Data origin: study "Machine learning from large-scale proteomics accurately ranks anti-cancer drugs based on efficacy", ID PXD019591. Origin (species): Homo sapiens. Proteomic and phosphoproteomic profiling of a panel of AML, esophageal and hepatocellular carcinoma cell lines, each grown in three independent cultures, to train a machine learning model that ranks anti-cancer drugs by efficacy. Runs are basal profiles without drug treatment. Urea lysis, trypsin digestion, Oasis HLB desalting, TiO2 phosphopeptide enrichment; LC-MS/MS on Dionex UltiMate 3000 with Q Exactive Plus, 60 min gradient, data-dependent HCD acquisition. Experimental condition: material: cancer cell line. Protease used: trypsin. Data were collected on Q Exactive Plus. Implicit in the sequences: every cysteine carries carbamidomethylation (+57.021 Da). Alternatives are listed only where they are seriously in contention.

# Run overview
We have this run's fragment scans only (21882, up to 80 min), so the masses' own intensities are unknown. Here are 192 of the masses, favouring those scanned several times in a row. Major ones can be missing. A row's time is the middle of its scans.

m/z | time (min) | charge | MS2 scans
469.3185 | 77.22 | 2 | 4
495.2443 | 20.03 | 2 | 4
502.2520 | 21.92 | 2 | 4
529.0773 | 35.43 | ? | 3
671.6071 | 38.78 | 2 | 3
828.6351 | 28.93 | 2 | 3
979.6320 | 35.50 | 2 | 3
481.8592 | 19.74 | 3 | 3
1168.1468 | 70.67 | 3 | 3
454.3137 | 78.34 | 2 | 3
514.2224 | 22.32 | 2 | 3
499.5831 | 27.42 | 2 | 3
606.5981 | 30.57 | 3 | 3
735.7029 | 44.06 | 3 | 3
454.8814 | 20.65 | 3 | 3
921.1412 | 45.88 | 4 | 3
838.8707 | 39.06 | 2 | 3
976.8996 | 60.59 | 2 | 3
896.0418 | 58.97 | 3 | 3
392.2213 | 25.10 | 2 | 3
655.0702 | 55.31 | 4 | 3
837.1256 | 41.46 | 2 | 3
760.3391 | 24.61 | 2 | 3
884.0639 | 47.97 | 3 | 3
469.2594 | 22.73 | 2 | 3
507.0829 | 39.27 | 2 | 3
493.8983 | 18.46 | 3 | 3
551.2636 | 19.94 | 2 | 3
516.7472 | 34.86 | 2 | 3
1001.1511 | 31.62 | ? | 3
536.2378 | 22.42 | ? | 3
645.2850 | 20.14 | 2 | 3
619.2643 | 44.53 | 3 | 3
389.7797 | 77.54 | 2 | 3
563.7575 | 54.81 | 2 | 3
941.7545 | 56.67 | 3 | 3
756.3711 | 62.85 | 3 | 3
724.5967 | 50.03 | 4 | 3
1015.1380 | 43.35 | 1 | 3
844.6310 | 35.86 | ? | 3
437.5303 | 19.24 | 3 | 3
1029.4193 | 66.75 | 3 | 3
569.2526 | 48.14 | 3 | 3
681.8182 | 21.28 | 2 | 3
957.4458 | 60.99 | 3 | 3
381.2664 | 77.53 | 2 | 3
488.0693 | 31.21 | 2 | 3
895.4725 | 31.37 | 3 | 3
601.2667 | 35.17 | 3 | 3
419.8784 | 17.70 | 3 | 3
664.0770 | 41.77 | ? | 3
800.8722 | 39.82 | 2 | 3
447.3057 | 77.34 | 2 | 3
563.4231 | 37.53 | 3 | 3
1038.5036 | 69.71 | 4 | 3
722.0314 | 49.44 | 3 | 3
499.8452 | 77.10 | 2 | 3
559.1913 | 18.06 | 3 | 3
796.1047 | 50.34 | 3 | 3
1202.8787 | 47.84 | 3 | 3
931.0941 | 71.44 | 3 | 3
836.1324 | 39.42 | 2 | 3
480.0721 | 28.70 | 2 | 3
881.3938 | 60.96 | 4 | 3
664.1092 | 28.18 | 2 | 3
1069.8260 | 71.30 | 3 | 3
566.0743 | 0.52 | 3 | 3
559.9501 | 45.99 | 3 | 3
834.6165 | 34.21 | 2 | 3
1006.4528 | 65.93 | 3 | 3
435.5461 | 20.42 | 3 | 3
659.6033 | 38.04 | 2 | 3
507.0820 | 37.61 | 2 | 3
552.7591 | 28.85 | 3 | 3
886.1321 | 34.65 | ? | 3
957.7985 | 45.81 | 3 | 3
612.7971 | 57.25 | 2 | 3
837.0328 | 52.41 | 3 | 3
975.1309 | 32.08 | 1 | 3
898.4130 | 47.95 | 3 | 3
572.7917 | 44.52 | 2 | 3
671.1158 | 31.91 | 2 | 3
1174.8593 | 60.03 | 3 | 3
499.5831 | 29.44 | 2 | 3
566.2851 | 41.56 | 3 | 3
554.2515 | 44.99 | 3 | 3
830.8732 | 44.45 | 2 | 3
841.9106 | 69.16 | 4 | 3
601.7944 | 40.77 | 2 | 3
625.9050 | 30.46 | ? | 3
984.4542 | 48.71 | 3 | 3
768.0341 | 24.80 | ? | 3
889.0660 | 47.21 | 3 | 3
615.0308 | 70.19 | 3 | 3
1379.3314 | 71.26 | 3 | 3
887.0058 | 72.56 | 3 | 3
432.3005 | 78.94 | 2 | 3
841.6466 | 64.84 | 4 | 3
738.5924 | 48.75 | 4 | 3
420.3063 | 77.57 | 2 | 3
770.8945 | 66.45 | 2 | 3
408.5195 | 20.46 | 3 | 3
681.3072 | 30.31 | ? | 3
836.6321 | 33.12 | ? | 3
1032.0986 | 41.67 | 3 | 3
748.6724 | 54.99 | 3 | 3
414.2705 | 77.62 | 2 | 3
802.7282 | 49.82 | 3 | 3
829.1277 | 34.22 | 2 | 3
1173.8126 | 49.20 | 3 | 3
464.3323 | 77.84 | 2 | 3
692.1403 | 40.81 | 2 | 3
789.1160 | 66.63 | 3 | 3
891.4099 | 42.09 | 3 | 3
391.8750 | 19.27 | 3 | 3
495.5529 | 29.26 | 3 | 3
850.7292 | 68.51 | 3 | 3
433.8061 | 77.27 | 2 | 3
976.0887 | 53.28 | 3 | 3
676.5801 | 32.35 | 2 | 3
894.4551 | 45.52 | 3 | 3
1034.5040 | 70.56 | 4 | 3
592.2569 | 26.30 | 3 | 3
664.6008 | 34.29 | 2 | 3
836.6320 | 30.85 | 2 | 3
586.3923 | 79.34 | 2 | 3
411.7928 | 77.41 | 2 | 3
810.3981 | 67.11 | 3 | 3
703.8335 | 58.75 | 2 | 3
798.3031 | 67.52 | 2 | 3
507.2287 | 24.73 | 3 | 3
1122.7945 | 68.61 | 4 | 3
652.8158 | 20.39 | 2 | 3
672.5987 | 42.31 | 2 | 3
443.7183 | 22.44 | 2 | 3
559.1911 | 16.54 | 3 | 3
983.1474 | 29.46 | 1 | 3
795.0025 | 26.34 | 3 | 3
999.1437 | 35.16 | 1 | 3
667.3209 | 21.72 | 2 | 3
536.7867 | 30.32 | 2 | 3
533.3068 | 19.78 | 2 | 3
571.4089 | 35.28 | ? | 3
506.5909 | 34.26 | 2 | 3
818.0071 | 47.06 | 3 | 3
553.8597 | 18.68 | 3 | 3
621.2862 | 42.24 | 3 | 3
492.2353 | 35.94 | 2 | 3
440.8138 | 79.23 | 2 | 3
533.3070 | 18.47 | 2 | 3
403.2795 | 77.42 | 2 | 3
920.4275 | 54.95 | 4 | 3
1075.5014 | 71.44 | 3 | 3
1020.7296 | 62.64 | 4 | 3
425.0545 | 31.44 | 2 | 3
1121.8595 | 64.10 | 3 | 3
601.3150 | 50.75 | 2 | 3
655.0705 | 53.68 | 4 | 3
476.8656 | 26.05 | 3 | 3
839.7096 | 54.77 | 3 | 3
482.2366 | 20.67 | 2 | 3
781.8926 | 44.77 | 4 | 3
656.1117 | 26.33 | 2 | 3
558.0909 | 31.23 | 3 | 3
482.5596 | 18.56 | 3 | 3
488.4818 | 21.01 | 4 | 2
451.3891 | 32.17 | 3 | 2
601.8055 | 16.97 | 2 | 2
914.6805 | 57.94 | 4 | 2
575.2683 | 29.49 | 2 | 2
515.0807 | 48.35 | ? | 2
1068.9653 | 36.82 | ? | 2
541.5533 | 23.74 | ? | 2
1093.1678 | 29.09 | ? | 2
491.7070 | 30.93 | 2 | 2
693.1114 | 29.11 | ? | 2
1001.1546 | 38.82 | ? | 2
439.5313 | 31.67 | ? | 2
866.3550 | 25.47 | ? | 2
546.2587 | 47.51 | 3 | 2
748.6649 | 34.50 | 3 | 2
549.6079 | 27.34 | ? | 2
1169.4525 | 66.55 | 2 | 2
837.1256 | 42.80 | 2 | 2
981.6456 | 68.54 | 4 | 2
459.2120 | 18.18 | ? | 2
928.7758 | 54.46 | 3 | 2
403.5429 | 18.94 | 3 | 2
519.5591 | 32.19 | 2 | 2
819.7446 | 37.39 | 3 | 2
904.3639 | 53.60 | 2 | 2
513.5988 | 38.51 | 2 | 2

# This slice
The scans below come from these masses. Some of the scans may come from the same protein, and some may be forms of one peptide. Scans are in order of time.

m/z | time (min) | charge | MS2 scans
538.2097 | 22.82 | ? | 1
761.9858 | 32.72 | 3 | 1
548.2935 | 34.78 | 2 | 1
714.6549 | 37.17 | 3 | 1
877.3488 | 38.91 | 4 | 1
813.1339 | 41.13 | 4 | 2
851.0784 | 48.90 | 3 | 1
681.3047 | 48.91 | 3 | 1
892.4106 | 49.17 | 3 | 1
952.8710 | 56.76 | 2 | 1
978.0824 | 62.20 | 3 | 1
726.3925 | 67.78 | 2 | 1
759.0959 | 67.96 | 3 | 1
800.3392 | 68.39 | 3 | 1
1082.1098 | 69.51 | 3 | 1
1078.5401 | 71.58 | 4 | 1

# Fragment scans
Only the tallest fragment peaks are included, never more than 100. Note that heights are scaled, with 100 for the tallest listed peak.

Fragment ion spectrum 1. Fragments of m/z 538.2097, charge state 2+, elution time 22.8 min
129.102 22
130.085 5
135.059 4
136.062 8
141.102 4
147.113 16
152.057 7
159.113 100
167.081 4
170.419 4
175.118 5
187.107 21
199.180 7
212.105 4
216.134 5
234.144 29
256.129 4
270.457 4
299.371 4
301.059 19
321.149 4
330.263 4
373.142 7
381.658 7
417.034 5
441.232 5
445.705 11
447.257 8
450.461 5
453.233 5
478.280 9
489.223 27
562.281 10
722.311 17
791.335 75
Candidate peptides: {"SVS(+79.97)CDNVSK": "99%"}
Protein: Integrator complex subunit 12 (INTS12, Q96CB8)
What each peak is:
m/z 147.113: y1
m/z 234.144: y2
m/z 447.257: y4
m/z 562.281: y5
m/z 722.311: y6
m/z 187.107: b2
m/z 129.102: y1-H2O
m/z 130.085: y1-NH3
m/z 216.134: y2-H2O
m/z 791.335: y7-H3PO4
m/z 445.705: y8-H3PO4++
m/z 256.129: b3-H3PO4
m/z 159.113: a2
m/z 489.223: p-H3PO4++

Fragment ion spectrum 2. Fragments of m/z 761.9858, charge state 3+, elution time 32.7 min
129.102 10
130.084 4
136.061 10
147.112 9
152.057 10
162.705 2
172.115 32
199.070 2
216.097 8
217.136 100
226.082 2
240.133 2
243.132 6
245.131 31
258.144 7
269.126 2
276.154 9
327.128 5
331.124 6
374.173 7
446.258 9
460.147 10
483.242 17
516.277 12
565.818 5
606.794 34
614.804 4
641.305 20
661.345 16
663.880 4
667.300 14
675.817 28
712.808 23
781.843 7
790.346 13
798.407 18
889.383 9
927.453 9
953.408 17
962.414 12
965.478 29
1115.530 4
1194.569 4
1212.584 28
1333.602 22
Candidate peptides: {"MLENTDNSS(+79.97)PSTEHSQGLEK": "90%"}
Protein: Zinc finger CCCH-type antiviral protein 1-like (ZC3HAV1L, Q96H79)
What each peak is:
m/z 147.112: y1
m/z 276.154: y2
m/z 446.258: y4
m/z 661.345: y6
m/z 798.407: y7
m/z 927.453: y8
m/z 1115.530: y10
m/z 1212.584: y11
m/z 606.794: y11++
m/z 245.131: b2
m/z 374.173: b3
m/z 129.102: y1-H2O
m/z 130.084: y1-NH3
m/z 258.144: y2-H2O
m/z 1194.569: y11-H2O
m/z 641.305: y12-H3PO4++
m/z 217.136: a2
m/z 216.097: NT internal
m/z 243.132: LE internal
m/z 331.124: NTD internal

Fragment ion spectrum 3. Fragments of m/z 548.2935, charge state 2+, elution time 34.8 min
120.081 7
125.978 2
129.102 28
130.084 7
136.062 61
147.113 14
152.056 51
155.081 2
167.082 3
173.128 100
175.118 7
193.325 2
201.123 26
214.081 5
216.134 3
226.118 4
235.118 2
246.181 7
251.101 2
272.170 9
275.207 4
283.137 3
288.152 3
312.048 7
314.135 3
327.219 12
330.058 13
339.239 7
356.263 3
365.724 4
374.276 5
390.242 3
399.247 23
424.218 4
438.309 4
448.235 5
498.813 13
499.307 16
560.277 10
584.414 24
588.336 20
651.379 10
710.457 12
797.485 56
Candidate peptides: {"SLSGS(+79.97)PLKVK": "98%"}
Protein: Tyrosine-protein kinase BAZ1B (BAZ1B, Q9UIG0)
What each peak is:
m/z 147.113: y1
m/z 246.181: y2
m/z 374.276: y3
m/z 584.414: y5
m/z 448.235: y8++
m/z 201.123: b2
m/z 288.152: b3
m/z 129.102: y1-H2O
m/z 130.084: y1-NH3
m/z 356.263: y3-H2O
m/z 327.219: y6-H3PO4++
m/z 710.457: y7-H3PO4
m/z 797.485: y8-H3PO4
m/z 399.247: y8-H3PO4++
m/z 173.128: a2
m/z 499.307: p-H3PO4++
m/z 339.239: PLK internal
m/z 438.309: PLKV internal

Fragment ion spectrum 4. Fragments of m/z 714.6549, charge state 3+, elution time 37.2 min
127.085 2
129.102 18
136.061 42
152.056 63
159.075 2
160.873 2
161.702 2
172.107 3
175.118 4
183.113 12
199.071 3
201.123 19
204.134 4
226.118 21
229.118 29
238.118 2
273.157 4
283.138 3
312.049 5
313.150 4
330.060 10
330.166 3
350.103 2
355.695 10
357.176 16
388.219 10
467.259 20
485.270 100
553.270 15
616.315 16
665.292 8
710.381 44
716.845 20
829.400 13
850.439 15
Candidate peptides: {"LDTGPQS(+79.97)LSGKST(+79.97)PQPPSGK": "25%", "LDTGPQSLS(+79.97)GKST(+79.97)PQPPSGK": "15%", "LDTGPQS(+79.97)LSGKS(+79.97)TPQPPSGK": "15%", "LDTGPQS(+79.97)LS(+79.97)GKSTPQPPSGK": "10%"}
Protein: General transcription factor IIF subunit 1 (GTF2F1, P35269), if the peptide is right
What each peak is, taking the likeliest candidate:
m/z 204.134: y2
m/z 388.219: y4
m/z 485.270: y5
m/z 710.381: y7
m/z 355.695: y7++
m/z 229.118: b2
m/z 330.166: b3
m/z 129.102: y1-H2O
m/z 273.157: y3-H2O
m/z 467.259: y5-H2O
m/z 716.845: y14-H3PO4++
m/z 829.400: y16-H3PO4++
m/z 201.123: a2
m/z 159.075: TG internal
m/z 226.118: PQ internal
m/z 283.138: GPQ internal

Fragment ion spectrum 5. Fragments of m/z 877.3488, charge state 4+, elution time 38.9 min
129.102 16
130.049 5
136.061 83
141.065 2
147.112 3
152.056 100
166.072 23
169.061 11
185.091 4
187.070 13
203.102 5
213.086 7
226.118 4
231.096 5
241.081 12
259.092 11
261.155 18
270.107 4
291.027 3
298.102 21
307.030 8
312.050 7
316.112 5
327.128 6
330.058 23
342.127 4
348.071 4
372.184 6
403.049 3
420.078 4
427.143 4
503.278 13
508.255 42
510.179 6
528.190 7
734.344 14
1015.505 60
Candidate peptides: {"EGEETEGS(+79.97)EEDDKENDKTEEMPNDSVLENK": "30%", "EGEETEGSEEDDKENDKT(+79.97)EEMPNDSVLENK": "20%", "EGEET(+79.97)EGSEEDDKENDKTEEMPNDSVLENK": "10%"}
Protein: Nuclear autoantigenic sperm protein (NASP, P49321), if the peptide is right
What each peak is, taking the likeliest candidate:
m/z 147.112: y1
m/z 261.155: y2
m/z 503.278: y4
m/z 1015.505: y9
m/z 508.255: y9++
m/z 187.070: b2
m/z 316.112: b3
m/z 129.102: y1-H2O
m/z 372.184: y3-H2O
m/z 169.061: b2-H2O
m/z 298.102: b3-H2O
m/z 427.143: b4-H2O
m/z 528.190: b5-H2O
m/z 327.128: PND internal

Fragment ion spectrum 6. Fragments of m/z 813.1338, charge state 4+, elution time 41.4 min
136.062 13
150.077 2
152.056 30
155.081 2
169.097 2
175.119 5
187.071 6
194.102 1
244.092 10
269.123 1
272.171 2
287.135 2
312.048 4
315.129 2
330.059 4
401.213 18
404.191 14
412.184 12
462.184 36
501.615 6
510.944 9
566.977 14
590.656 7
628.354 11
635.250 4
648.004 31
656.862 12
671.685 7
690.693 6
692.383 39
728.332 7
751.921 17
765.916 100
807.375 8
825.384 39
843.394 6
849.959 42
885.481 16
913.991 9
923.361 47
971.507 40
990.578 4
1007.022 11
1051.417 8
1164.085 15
Candidate peptides: {"RAQVLATIHGHAGAFPAAGDAGEGAPGGGSS(+79.97)PER": "70%", "RAQVLATIHGHAGAFPAAGDAGEGAPGGGS(+79.97)SPER": "20%"}
Protein: Proline and serine-rich protein 2 (PROSER2, Q86WR7)
What each peak is, taking the likeliest candidate:
m/z 175.119: y1
m/z 401.213: y3
m/z 923.361: y9
m/z 462.184: y9++
m/z 1051.417: y11
m/z 990.578: b9
m/z 628.354: b12++
m/z 656.862: b13++
m/z 692.383: b14++
m/z 765.916: b15++
m/z 510.944: b15+++
m/z 849.959: b17++
m/z 566.977: b17+++
m/z 885.481: b18++
m/z 590.656: b18+++
m/z 913.991: b19++
m/z 971.507: b20++
m/z 648.004: b20+++
m/z 1007.022: b21++
m/z 671.685: b21+++
m/z 690.693: b22+++
m/z 1164.085: b25++
m/z 287.135: y2-NH3
m/z 728.332: y8-H3PO4
m/z 825.384: y9-H3PO4
m/z 155.081: PG internal
m/z 169.097: PA internal
m/z 187.071: DA internal
m/z 244.092: AGD internal
m/z 269.123: PGGG internal
m/z 315.129: AAGD internal
m/z 412.184: PAAGD internal

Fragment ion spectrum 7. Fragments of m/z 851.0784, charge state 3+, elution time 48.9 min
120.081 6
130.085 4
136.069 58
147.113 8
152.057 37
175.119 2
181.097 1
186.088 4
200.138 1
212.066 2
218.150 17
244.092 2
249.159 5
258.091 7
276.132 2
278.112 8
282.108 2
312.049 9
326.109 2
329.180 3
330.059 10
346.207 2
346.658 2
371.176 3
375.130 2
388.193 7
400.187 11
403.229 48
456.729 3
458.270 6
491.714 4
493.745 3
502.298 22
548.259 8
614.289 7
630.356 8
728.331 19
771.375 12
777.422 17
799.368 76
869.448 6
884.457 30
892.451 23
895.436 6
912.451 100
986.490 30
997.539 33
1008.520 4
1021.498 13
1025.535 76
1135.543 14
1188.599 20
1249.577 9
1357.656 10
Candidate peptides: {"(+43.01)-TSRPENAIIYNNNEDFQVGQAK": "90%"}
Protein: Transketolase (TKT, P29401)
What each peak is:
m/z 147.113: y1
m/z 218.150: y2
m/z 346.207: y3
m/z 403.229: y4
m/z 502.298: y5
m/z 630.356: y6
m/z 777.422: y7
m/z 892.451: y8
m/z 1021.498: y9
m/z 1135.543: y10
m/z 1249.577: y11
m/z 388.193: b3
m/z 614.289: b5
m/z 728.331: b6
m/z 799.368: b7
m/z 400.187: b7++
m/z 912.451: b8
m/z 456.729: b8++
m/z 1025.535: b9
m/z 1188.599: b10
m/z 130.085: y1-NH3
m/z 200.138: y2-H2O
m/z 329.180: y3-NH3
m/z 186.088: b3-NH3++
m/z 771.375: a7
m/z 884.457: a8
m/z 997.539: a9
m/z 244.092: EN internal
m/z 276.132: FQ internal
m/z 278.112: YN internal
m/z 120.081: imm. F

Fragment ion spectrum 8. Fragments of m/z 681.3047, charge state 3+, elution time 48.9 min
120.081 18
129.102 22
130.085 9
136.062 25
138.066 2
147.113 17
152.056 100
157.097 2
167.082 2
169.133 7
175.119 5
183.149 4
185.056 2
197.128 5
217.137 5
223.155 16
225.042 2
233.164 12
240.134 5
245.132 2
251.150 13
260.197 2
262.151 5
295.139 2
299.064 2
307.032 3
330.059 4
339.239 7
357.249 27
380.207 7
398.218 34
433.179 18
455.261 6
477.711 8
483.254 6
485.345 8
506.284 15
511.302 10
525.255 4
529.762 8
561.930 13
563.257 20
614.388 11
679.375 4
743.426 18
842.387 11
Candidate peptides: {"FLHIMEDDS(+79.97)MEEKPLK": "99%"}
Protein: Lysine-specific demethylase 5A (KDM5A, P29375)
What each peak is:
m/z 147.113: y1
m/z 260.197: y2
m/z 357.249: y3
m/z 485.345: y4
m/z 614.388: y5
m/z 743.426: y6
m/z 398.218: b3
m/z 511.302: b4
m/z 129.102: y1-H2O
m/z 130.085: y1-NH3
m/z 339.239: y3-H2O
m/z 529.762: y9-H3PO4++
m/z 842.387: y14-H3PO4++
m/z 380.207: b3-H2O
m/z 233.164: a2
m/z 120.081: imm. F

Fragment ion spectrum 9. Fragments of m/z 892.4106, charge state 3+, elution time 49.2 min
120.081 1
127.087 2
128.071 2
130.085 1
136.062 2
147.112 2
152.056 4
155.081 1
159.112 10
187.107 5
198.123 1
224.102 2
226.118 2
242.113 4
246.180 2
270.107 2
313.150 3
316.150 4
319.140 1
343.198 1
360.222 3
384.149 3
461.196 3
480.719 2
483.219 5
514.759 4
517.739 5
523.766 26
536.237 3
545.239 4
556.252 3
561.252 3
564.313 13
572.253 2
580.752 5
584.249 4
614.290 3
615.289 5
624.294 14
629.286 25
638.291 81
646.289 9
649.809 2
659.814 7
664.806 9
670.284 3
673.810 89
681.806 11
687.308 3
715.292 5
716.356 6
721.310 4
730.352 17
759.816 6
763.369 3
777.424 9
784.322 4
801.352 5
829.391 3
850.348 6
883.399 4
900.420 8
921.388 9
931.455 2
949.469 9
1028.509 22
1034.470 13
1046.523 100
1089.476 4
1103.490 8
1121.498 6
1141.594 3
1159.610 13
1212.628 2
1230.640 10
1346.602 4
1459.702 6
Candidate peptides: unidentified

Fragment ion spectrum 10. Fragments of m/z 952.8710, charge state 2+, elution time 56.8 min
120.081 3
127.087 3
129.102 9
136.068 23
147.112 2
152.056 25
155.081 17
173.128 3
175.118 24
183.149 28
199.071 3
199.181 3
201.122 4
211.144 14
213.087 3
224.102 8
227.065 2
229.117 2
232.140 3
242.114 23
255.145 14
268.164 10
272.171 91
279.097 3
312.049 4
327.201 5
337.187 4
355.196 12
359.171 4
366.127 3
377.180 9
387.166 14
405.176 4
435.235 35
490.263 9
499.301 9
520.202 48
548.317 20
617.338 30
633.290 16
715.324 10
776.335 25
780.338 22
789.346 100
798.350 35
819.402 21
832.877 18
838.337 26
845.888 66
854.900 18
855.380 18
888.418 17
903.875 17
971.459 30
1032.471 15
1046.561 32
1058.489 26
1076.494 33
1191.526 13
Candidate peptides: {"LPGSYDS(+79.97)TSSDS(+79.97)LYPR": "65%", "LPGSYDSTS(+79.97)SDS(+79.97)LYPR": "10%", "LPGSY(+79.97)DSTSSDS(+79.97)LYPR": "10%", "LPGSYDST(+79.97)SSDS(+79.97)LYPR": "5%"}
Protein: Linker for activation of T-cells family member 1 (LAT, O43561)
What each peak is, taking the likeliest candidate:
m/z 175.118: y1
m/z 272.171: y2
m/z 435.235: y3
m/z 548.317: y4
m/z 715.324: y5
m/z 211.144: b2
m/z 268.164: b3
m/z 355.196: b4
m/z 633.290: b6
m/z 255.145: y2-NH3
m/z 617.338: y5-H3PO4
m/z 819.402: y7-H3PO4
m/z 337.187: b4-H2O
m/z 183.149: a2
m/z 327.201: a4
m/z 903.875: p-H3PO4++
m/z 224.102: PGS-H2O internal
m/z 242.114: PGS internal
m/z 366.127: SYD internal
m/z 405.176: PGSY internal
m/z 520.202: PGSYD internal

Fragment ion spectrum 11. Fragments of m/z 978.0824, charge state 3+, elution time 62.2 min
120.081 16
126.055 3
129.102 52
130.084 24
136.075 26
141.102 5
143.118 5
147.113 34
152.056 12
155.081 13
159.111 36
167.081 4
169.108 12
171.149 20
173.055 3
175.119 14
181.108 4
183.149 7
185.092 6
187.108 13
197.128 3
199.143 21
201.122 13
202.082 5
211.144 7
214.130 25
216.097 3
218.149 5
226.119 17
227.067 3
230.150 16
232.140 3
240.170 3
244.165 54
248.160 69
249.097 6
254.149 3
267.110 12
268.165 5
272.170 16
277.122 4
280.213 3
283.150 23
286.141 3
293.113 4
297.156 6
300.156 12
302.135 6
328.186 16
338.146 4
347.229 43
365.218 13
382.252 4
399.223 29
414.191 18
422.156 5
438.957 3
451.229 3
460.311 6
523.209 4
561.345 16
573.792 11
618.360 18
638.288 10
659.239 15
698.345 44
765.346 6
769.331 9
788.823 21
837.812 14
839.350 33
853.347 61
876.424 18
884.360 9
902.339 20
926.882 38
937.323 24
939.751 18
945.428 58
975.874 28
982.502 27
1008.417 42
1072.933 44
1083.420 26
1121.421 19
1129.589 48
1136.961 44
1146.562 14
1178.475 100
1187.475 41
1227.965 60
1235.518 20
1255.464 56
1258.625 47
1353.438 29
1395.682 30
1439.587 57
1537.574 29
Candidate peptides: {"RGS(+79.97)MFYDEDGDLAHEFYEETIVTK": "99%"}
Protein: Tumor suppressor candidate 2 (TUSC2, O75896)
What each peak is:
m/z 147.113: y1
m/z 248.160: y2
m/z 347.229: y3
m/z 460.311: y4
m/z 982.502: y8
m/z 1129.589: y9
m/z 1258.625: y10
m/z 1395.682: y11
m/z 698.345: y11++
m/z 876.424: y15++
m/z 214.130: b2
m/z 659.239: b5
m/z 937.323: b7
m/z 1353.438: b11
m/z 1537.574: b13
m/z 837.812: b14++
m/z 902.339: b15++
m/z 975.874: b16++
m/z 129.102: y1-H2O
m/z 130.084: y1-NH3
m/z 230.150: y2-H2O
m/z 283.150: b3-H3PO4
m/z 414.191: b4-H3PO4
m/z 839.350: b7-H3PO4
m/z 1083.420: b9-H3PO4
m/z 1255.464: b11-H3PO4
m/z 1439.587: b13-H3PO4
m/z 788.823: b14-H3PO4++
m/z 853.347: b15-H3PO4++
m/z 926.882: b16-H3PO4++
m/z 1008.417: b17-H3PO4++
m/z 1072.933: b18-H3PO4++
m/z 1227.965: b20-H2O++
m/z 945.428: p-H3PO4+++
m/z 173.055: DG internal
m/z 201.122: VT internal
m/z 249.097: HE-H2O internal
m/z 267.110: HE internal
m/z 286.141: GDL internal
m/z 293.113: YE internal
m/z 300.156: DLA internal
m/z 338.146: AHE internal
m/z 422.156: YEE internal
m/z 451.229: LAHE internal
m/z 120.081: imm. F
m/z 136.075: imm. Y

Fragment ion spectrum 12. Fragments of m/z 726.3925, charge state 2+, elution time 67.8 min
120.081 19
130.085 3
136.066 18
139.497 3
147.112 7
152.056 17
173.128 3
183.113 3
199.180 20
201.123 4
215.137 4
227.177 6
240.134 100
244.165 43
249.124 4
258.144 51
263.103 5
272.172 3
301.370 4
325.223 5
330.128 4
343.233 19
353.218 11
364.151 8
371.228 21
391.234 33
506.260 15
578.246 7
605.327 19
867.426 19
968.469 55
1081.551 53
Candidate peptides: {"GSLIITFDVDFPK": "99%"}
Protein: DnaJ homolog subfamily B member 11 (DNAJB11, Q9UBS4)
What each peak is:
m/z 147.112: y1
m/z 244.165: y2
m/z 391.234: y3
m/z 506.260: y4
m/z 605.327: y5
m/z 867.426: y7
m/z 968.469: y8
m/z 1081.551: y9
m/z 258.144: b3
m/z 371.228: b4
m/z 130.085: y1-NH3
m/z 240.134: b3-H2O
m/z 353.218: b4-H2O
m/z 343.233: a4
m/z 173.128: SL-CO internal
m/z 183.113: SL-H2O internal
m/z 199.180: LI-CO internal
m/z 201.123: SL internal
m/z 215.137: IT internal
m/z 227.177: LI internal
m/z 249.124: TF internal
m/z 263.103: FD internal
m/z 330.128: DVD internal
m/z 364.151: TFD internal
m/z 120.081: imm. F

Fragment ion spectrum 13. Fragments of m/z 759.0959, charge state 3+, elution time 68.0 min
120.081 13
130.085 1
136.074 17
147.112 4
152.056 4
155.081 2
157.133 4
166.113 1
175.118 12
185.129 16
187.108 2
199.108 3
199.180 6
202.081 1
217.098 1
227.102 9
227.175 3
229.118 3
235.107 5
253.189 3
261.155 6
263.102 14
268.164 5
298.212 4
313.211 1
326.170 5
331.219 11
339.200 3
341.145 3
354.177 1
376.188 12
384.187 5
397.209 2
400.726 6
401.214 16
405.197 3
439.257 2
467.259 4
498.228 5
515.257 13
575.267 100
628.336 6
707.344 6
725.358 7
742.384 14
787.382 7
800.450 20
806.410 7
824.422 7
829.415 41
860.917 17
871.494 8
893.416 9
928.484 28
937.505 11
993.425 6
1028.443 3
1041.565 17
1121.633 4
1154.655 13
Candidate peptides: {"IAIPGLAGAGNSVLLVSNLNPER": "99%"}
Protein: Polypyrimidine tract-binding protein 1 (PTBP1, P26599)
What each peak is:
m/z 175.118: y1
m/z 401.214: y3
m/z 515.257: y4
m/z 628.336: y5
m/z 742.384: y6
m/z 829.415: y7
m/z 928.484: y8
m/z 1041.565: y9
m/z 1154.655: y10
m/z 185.129: b2
m/z 298.212: b3
m/z 1121.633: b13
m/z 384.187: y3-NH3
m/z 498.228: y4-NH3
m/z 725.358: y6-NH3
m/z 157.133: a2
m/z 268.164: IPG internal
m/z 339.200: AIPG internal
m/z 341.145: NPE internal
m/z 467.259: PGLAGA internal

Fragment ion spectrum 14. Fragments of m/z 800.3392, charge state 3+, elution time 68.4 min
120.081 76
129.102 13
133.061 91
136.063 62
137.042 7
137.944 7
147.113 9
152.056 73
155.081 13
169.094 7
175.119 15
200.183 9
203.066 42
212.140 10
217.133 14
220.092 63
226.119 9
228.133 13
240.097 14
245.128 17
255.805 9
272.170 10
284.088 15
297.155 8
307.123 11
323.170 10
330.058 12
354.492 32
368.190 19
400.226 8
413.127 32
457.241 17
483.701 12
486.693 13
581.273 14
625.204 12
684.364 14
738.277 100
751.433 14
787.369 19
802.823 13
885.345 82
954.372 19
Candidate peptides: {"RGS(+79.97)DELFSTCVTNGPFIMSSN": "90%"}
Protein: Polypyrimidine tract-binding protein 1 (PTBP1, P26599)
What each peak is:
m/z 133.061: y1
m/z 220.092: y2
m/z 307.123: y3
m/z 625.204: b5
m/z 738.277: b6
m/z 885.345: b7
m/z 486.693: b8++
m/z 802.823: b14++
m/z 203.066: y2-NH3
m/z 787.369: b7-H3PO4
m/z 954.372: b8-H2O
m/z 155.081: GP internal
m/z 217.133: PF-CO internal
m/z 245.128: PF internal
m/z 120.081: imm. F

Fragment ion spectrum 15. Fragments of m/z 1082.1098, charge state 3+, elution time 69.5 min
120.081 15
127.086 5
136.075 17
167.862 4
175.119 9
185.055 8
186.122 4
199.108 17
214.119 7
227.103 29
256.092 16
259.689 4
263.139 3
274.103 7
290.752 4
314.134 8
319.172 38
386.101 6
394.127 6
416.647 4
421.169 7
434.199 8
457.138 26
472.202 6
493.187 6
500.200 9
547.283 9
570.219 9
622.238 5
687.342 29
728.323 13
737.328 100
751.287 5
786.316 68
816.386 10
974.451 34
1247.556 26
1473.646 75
Candidate peptides: {"DSAFSMESIDDYVNVPESGESAEAS(+79.97)LDGSR": "90%"}
Protein: Linker for activation of T-cells family member 1 (LAT, O43561)
What each peak is:
m/z 175.119: y1
m/z 319.172: y3
m/z 434.199: y4
m/z 547.283: y5
m/z 786.316: y15++
m/z 274.103: b3
m/z 421.169: b4
m/z 687.342: y7-H3PO4
m/z 816.386: y8-H3PO4
m/z 974.451: y10-H3PO4
m/z 1247.556: y13-H3PO4
m/z 1473.646: y15-H3PO4
m/z 737.328: y15-H3PO4++
m/z 185.055: b2-H2O
m/z 256.092: b3-H2O
m/z 186.122: VN-CO internal
m/z 199.108: PE-CO internal
m/z 214.119: VN internal
m/z 227.103: PE internal
m/z 263.139: YV internal
m/z 314.134: PES internal
m/z 394.127: DDY internal
m/z 500.200: PESGE internal
m/z 120.081: imm. F
m/z 136.075: imm. Y

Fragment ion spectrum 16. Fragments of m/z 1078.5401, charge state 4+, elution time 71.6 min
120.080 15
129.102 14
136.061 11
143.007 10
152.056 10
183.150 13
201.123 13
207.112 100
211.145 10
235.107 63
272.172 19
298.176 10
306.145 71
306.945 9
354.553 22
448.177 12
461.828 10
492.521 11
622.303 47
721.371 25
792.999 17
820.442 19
Candidate peptides: {"SFAMSAVITEGVKPTLSELEKFEDQPEGIDLEVVTESTGK": "60%"}
Protein: Transcription elongation factor SPT5 (SUPT5H, O00267), if the peptide is right
What each peak is:
m/z 622.303: y6
m/z 721.371: y7
m/z 820.442: y8
m/z 235.107: b2
m/z 306.145: b3
m/z 129.102: y1-H2O
m/z 207.112: a2
m/z 201.123: LS internal
m/z 120.080: imm. F

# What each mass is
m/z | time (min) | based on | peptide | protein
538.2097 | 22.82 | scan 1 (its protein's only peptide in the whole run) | SVS(+79.97)CDNVSK | INTS12 (rests on one peptide)
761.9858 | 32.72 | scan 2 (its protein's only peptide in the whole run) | MLENTDNSS(+79.97)PSTEHSQGLEK | ZC3HAV1L (rests on one peptide)
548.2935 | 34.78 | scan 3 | SLSGS(+79.97)PLKVK | BAZ1B
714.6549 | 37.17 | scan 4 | LDTGPQS(+79.97)LSGKST(+79.97)PQPPSGK (only a guess) | GTF2F1, if the peptide is right
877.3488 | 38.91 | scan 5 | EGEETEGS(+79.97)EEDDKENDKTEEMPNDSVLENK (only a guess) | NASP, if the peptide is right
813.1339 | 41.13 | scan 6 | RAQVLATIHGHAGAFPAAGDAGEGAPGGGSS(+79.97)PER (site uncertain) | PROSER2
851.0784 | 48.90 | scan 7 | (+43.01)-TSRPENAIIYNNNEDFQVGQAK | TKT
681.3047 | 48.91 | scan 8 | FLHIMEDDS(+79.97)MEEKPLK | KDM5A
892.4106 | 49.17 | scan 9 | unassigned | -
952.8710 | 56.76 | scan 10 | LPGSYDS(+79.97)TSSDS(+79.97)LYPR (site uncertain) | LAT
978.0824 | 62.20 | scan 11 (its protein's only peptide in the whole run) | RGS(+79.97)MFYDEDGDLAHEFYEETIVTK | TUSC2 (rests on one peptide)
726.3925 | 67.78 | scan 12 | GSLIITFDVDFPK | DNAJB11
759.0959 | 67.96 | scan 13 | IAIPGLAGAGNSVLLVSNLNPER | PTBP1
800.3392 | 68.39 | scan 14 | RGS(+79.97)DELFSTCVTNGPFIMSSN | PTBP1
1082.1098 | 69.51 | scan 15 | DSAFSMESIDDYVNVPESGESAEAS(+79.97)LDGSR | LAT
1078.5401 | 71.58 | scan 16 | SFAMSAVITEGVKPTLSELEKFEDQPEGIDLEVVTESTGK (uncertain) | SUPT5H, if the peptide is right

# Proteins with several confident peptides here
- Scans 10 and 15: 2 peptides of Linker for activation of T-cells family member 1 (LAT, O43561). These scans cover residues 32-47 and 189-218 of its 262 residues.
- Scans 13 and 14: 2 peptides of Polypyrimidine tract-binding protein 1 (PTBP1, P26599). These scans cover residues 14-34 and 352-374 of its 557 residues.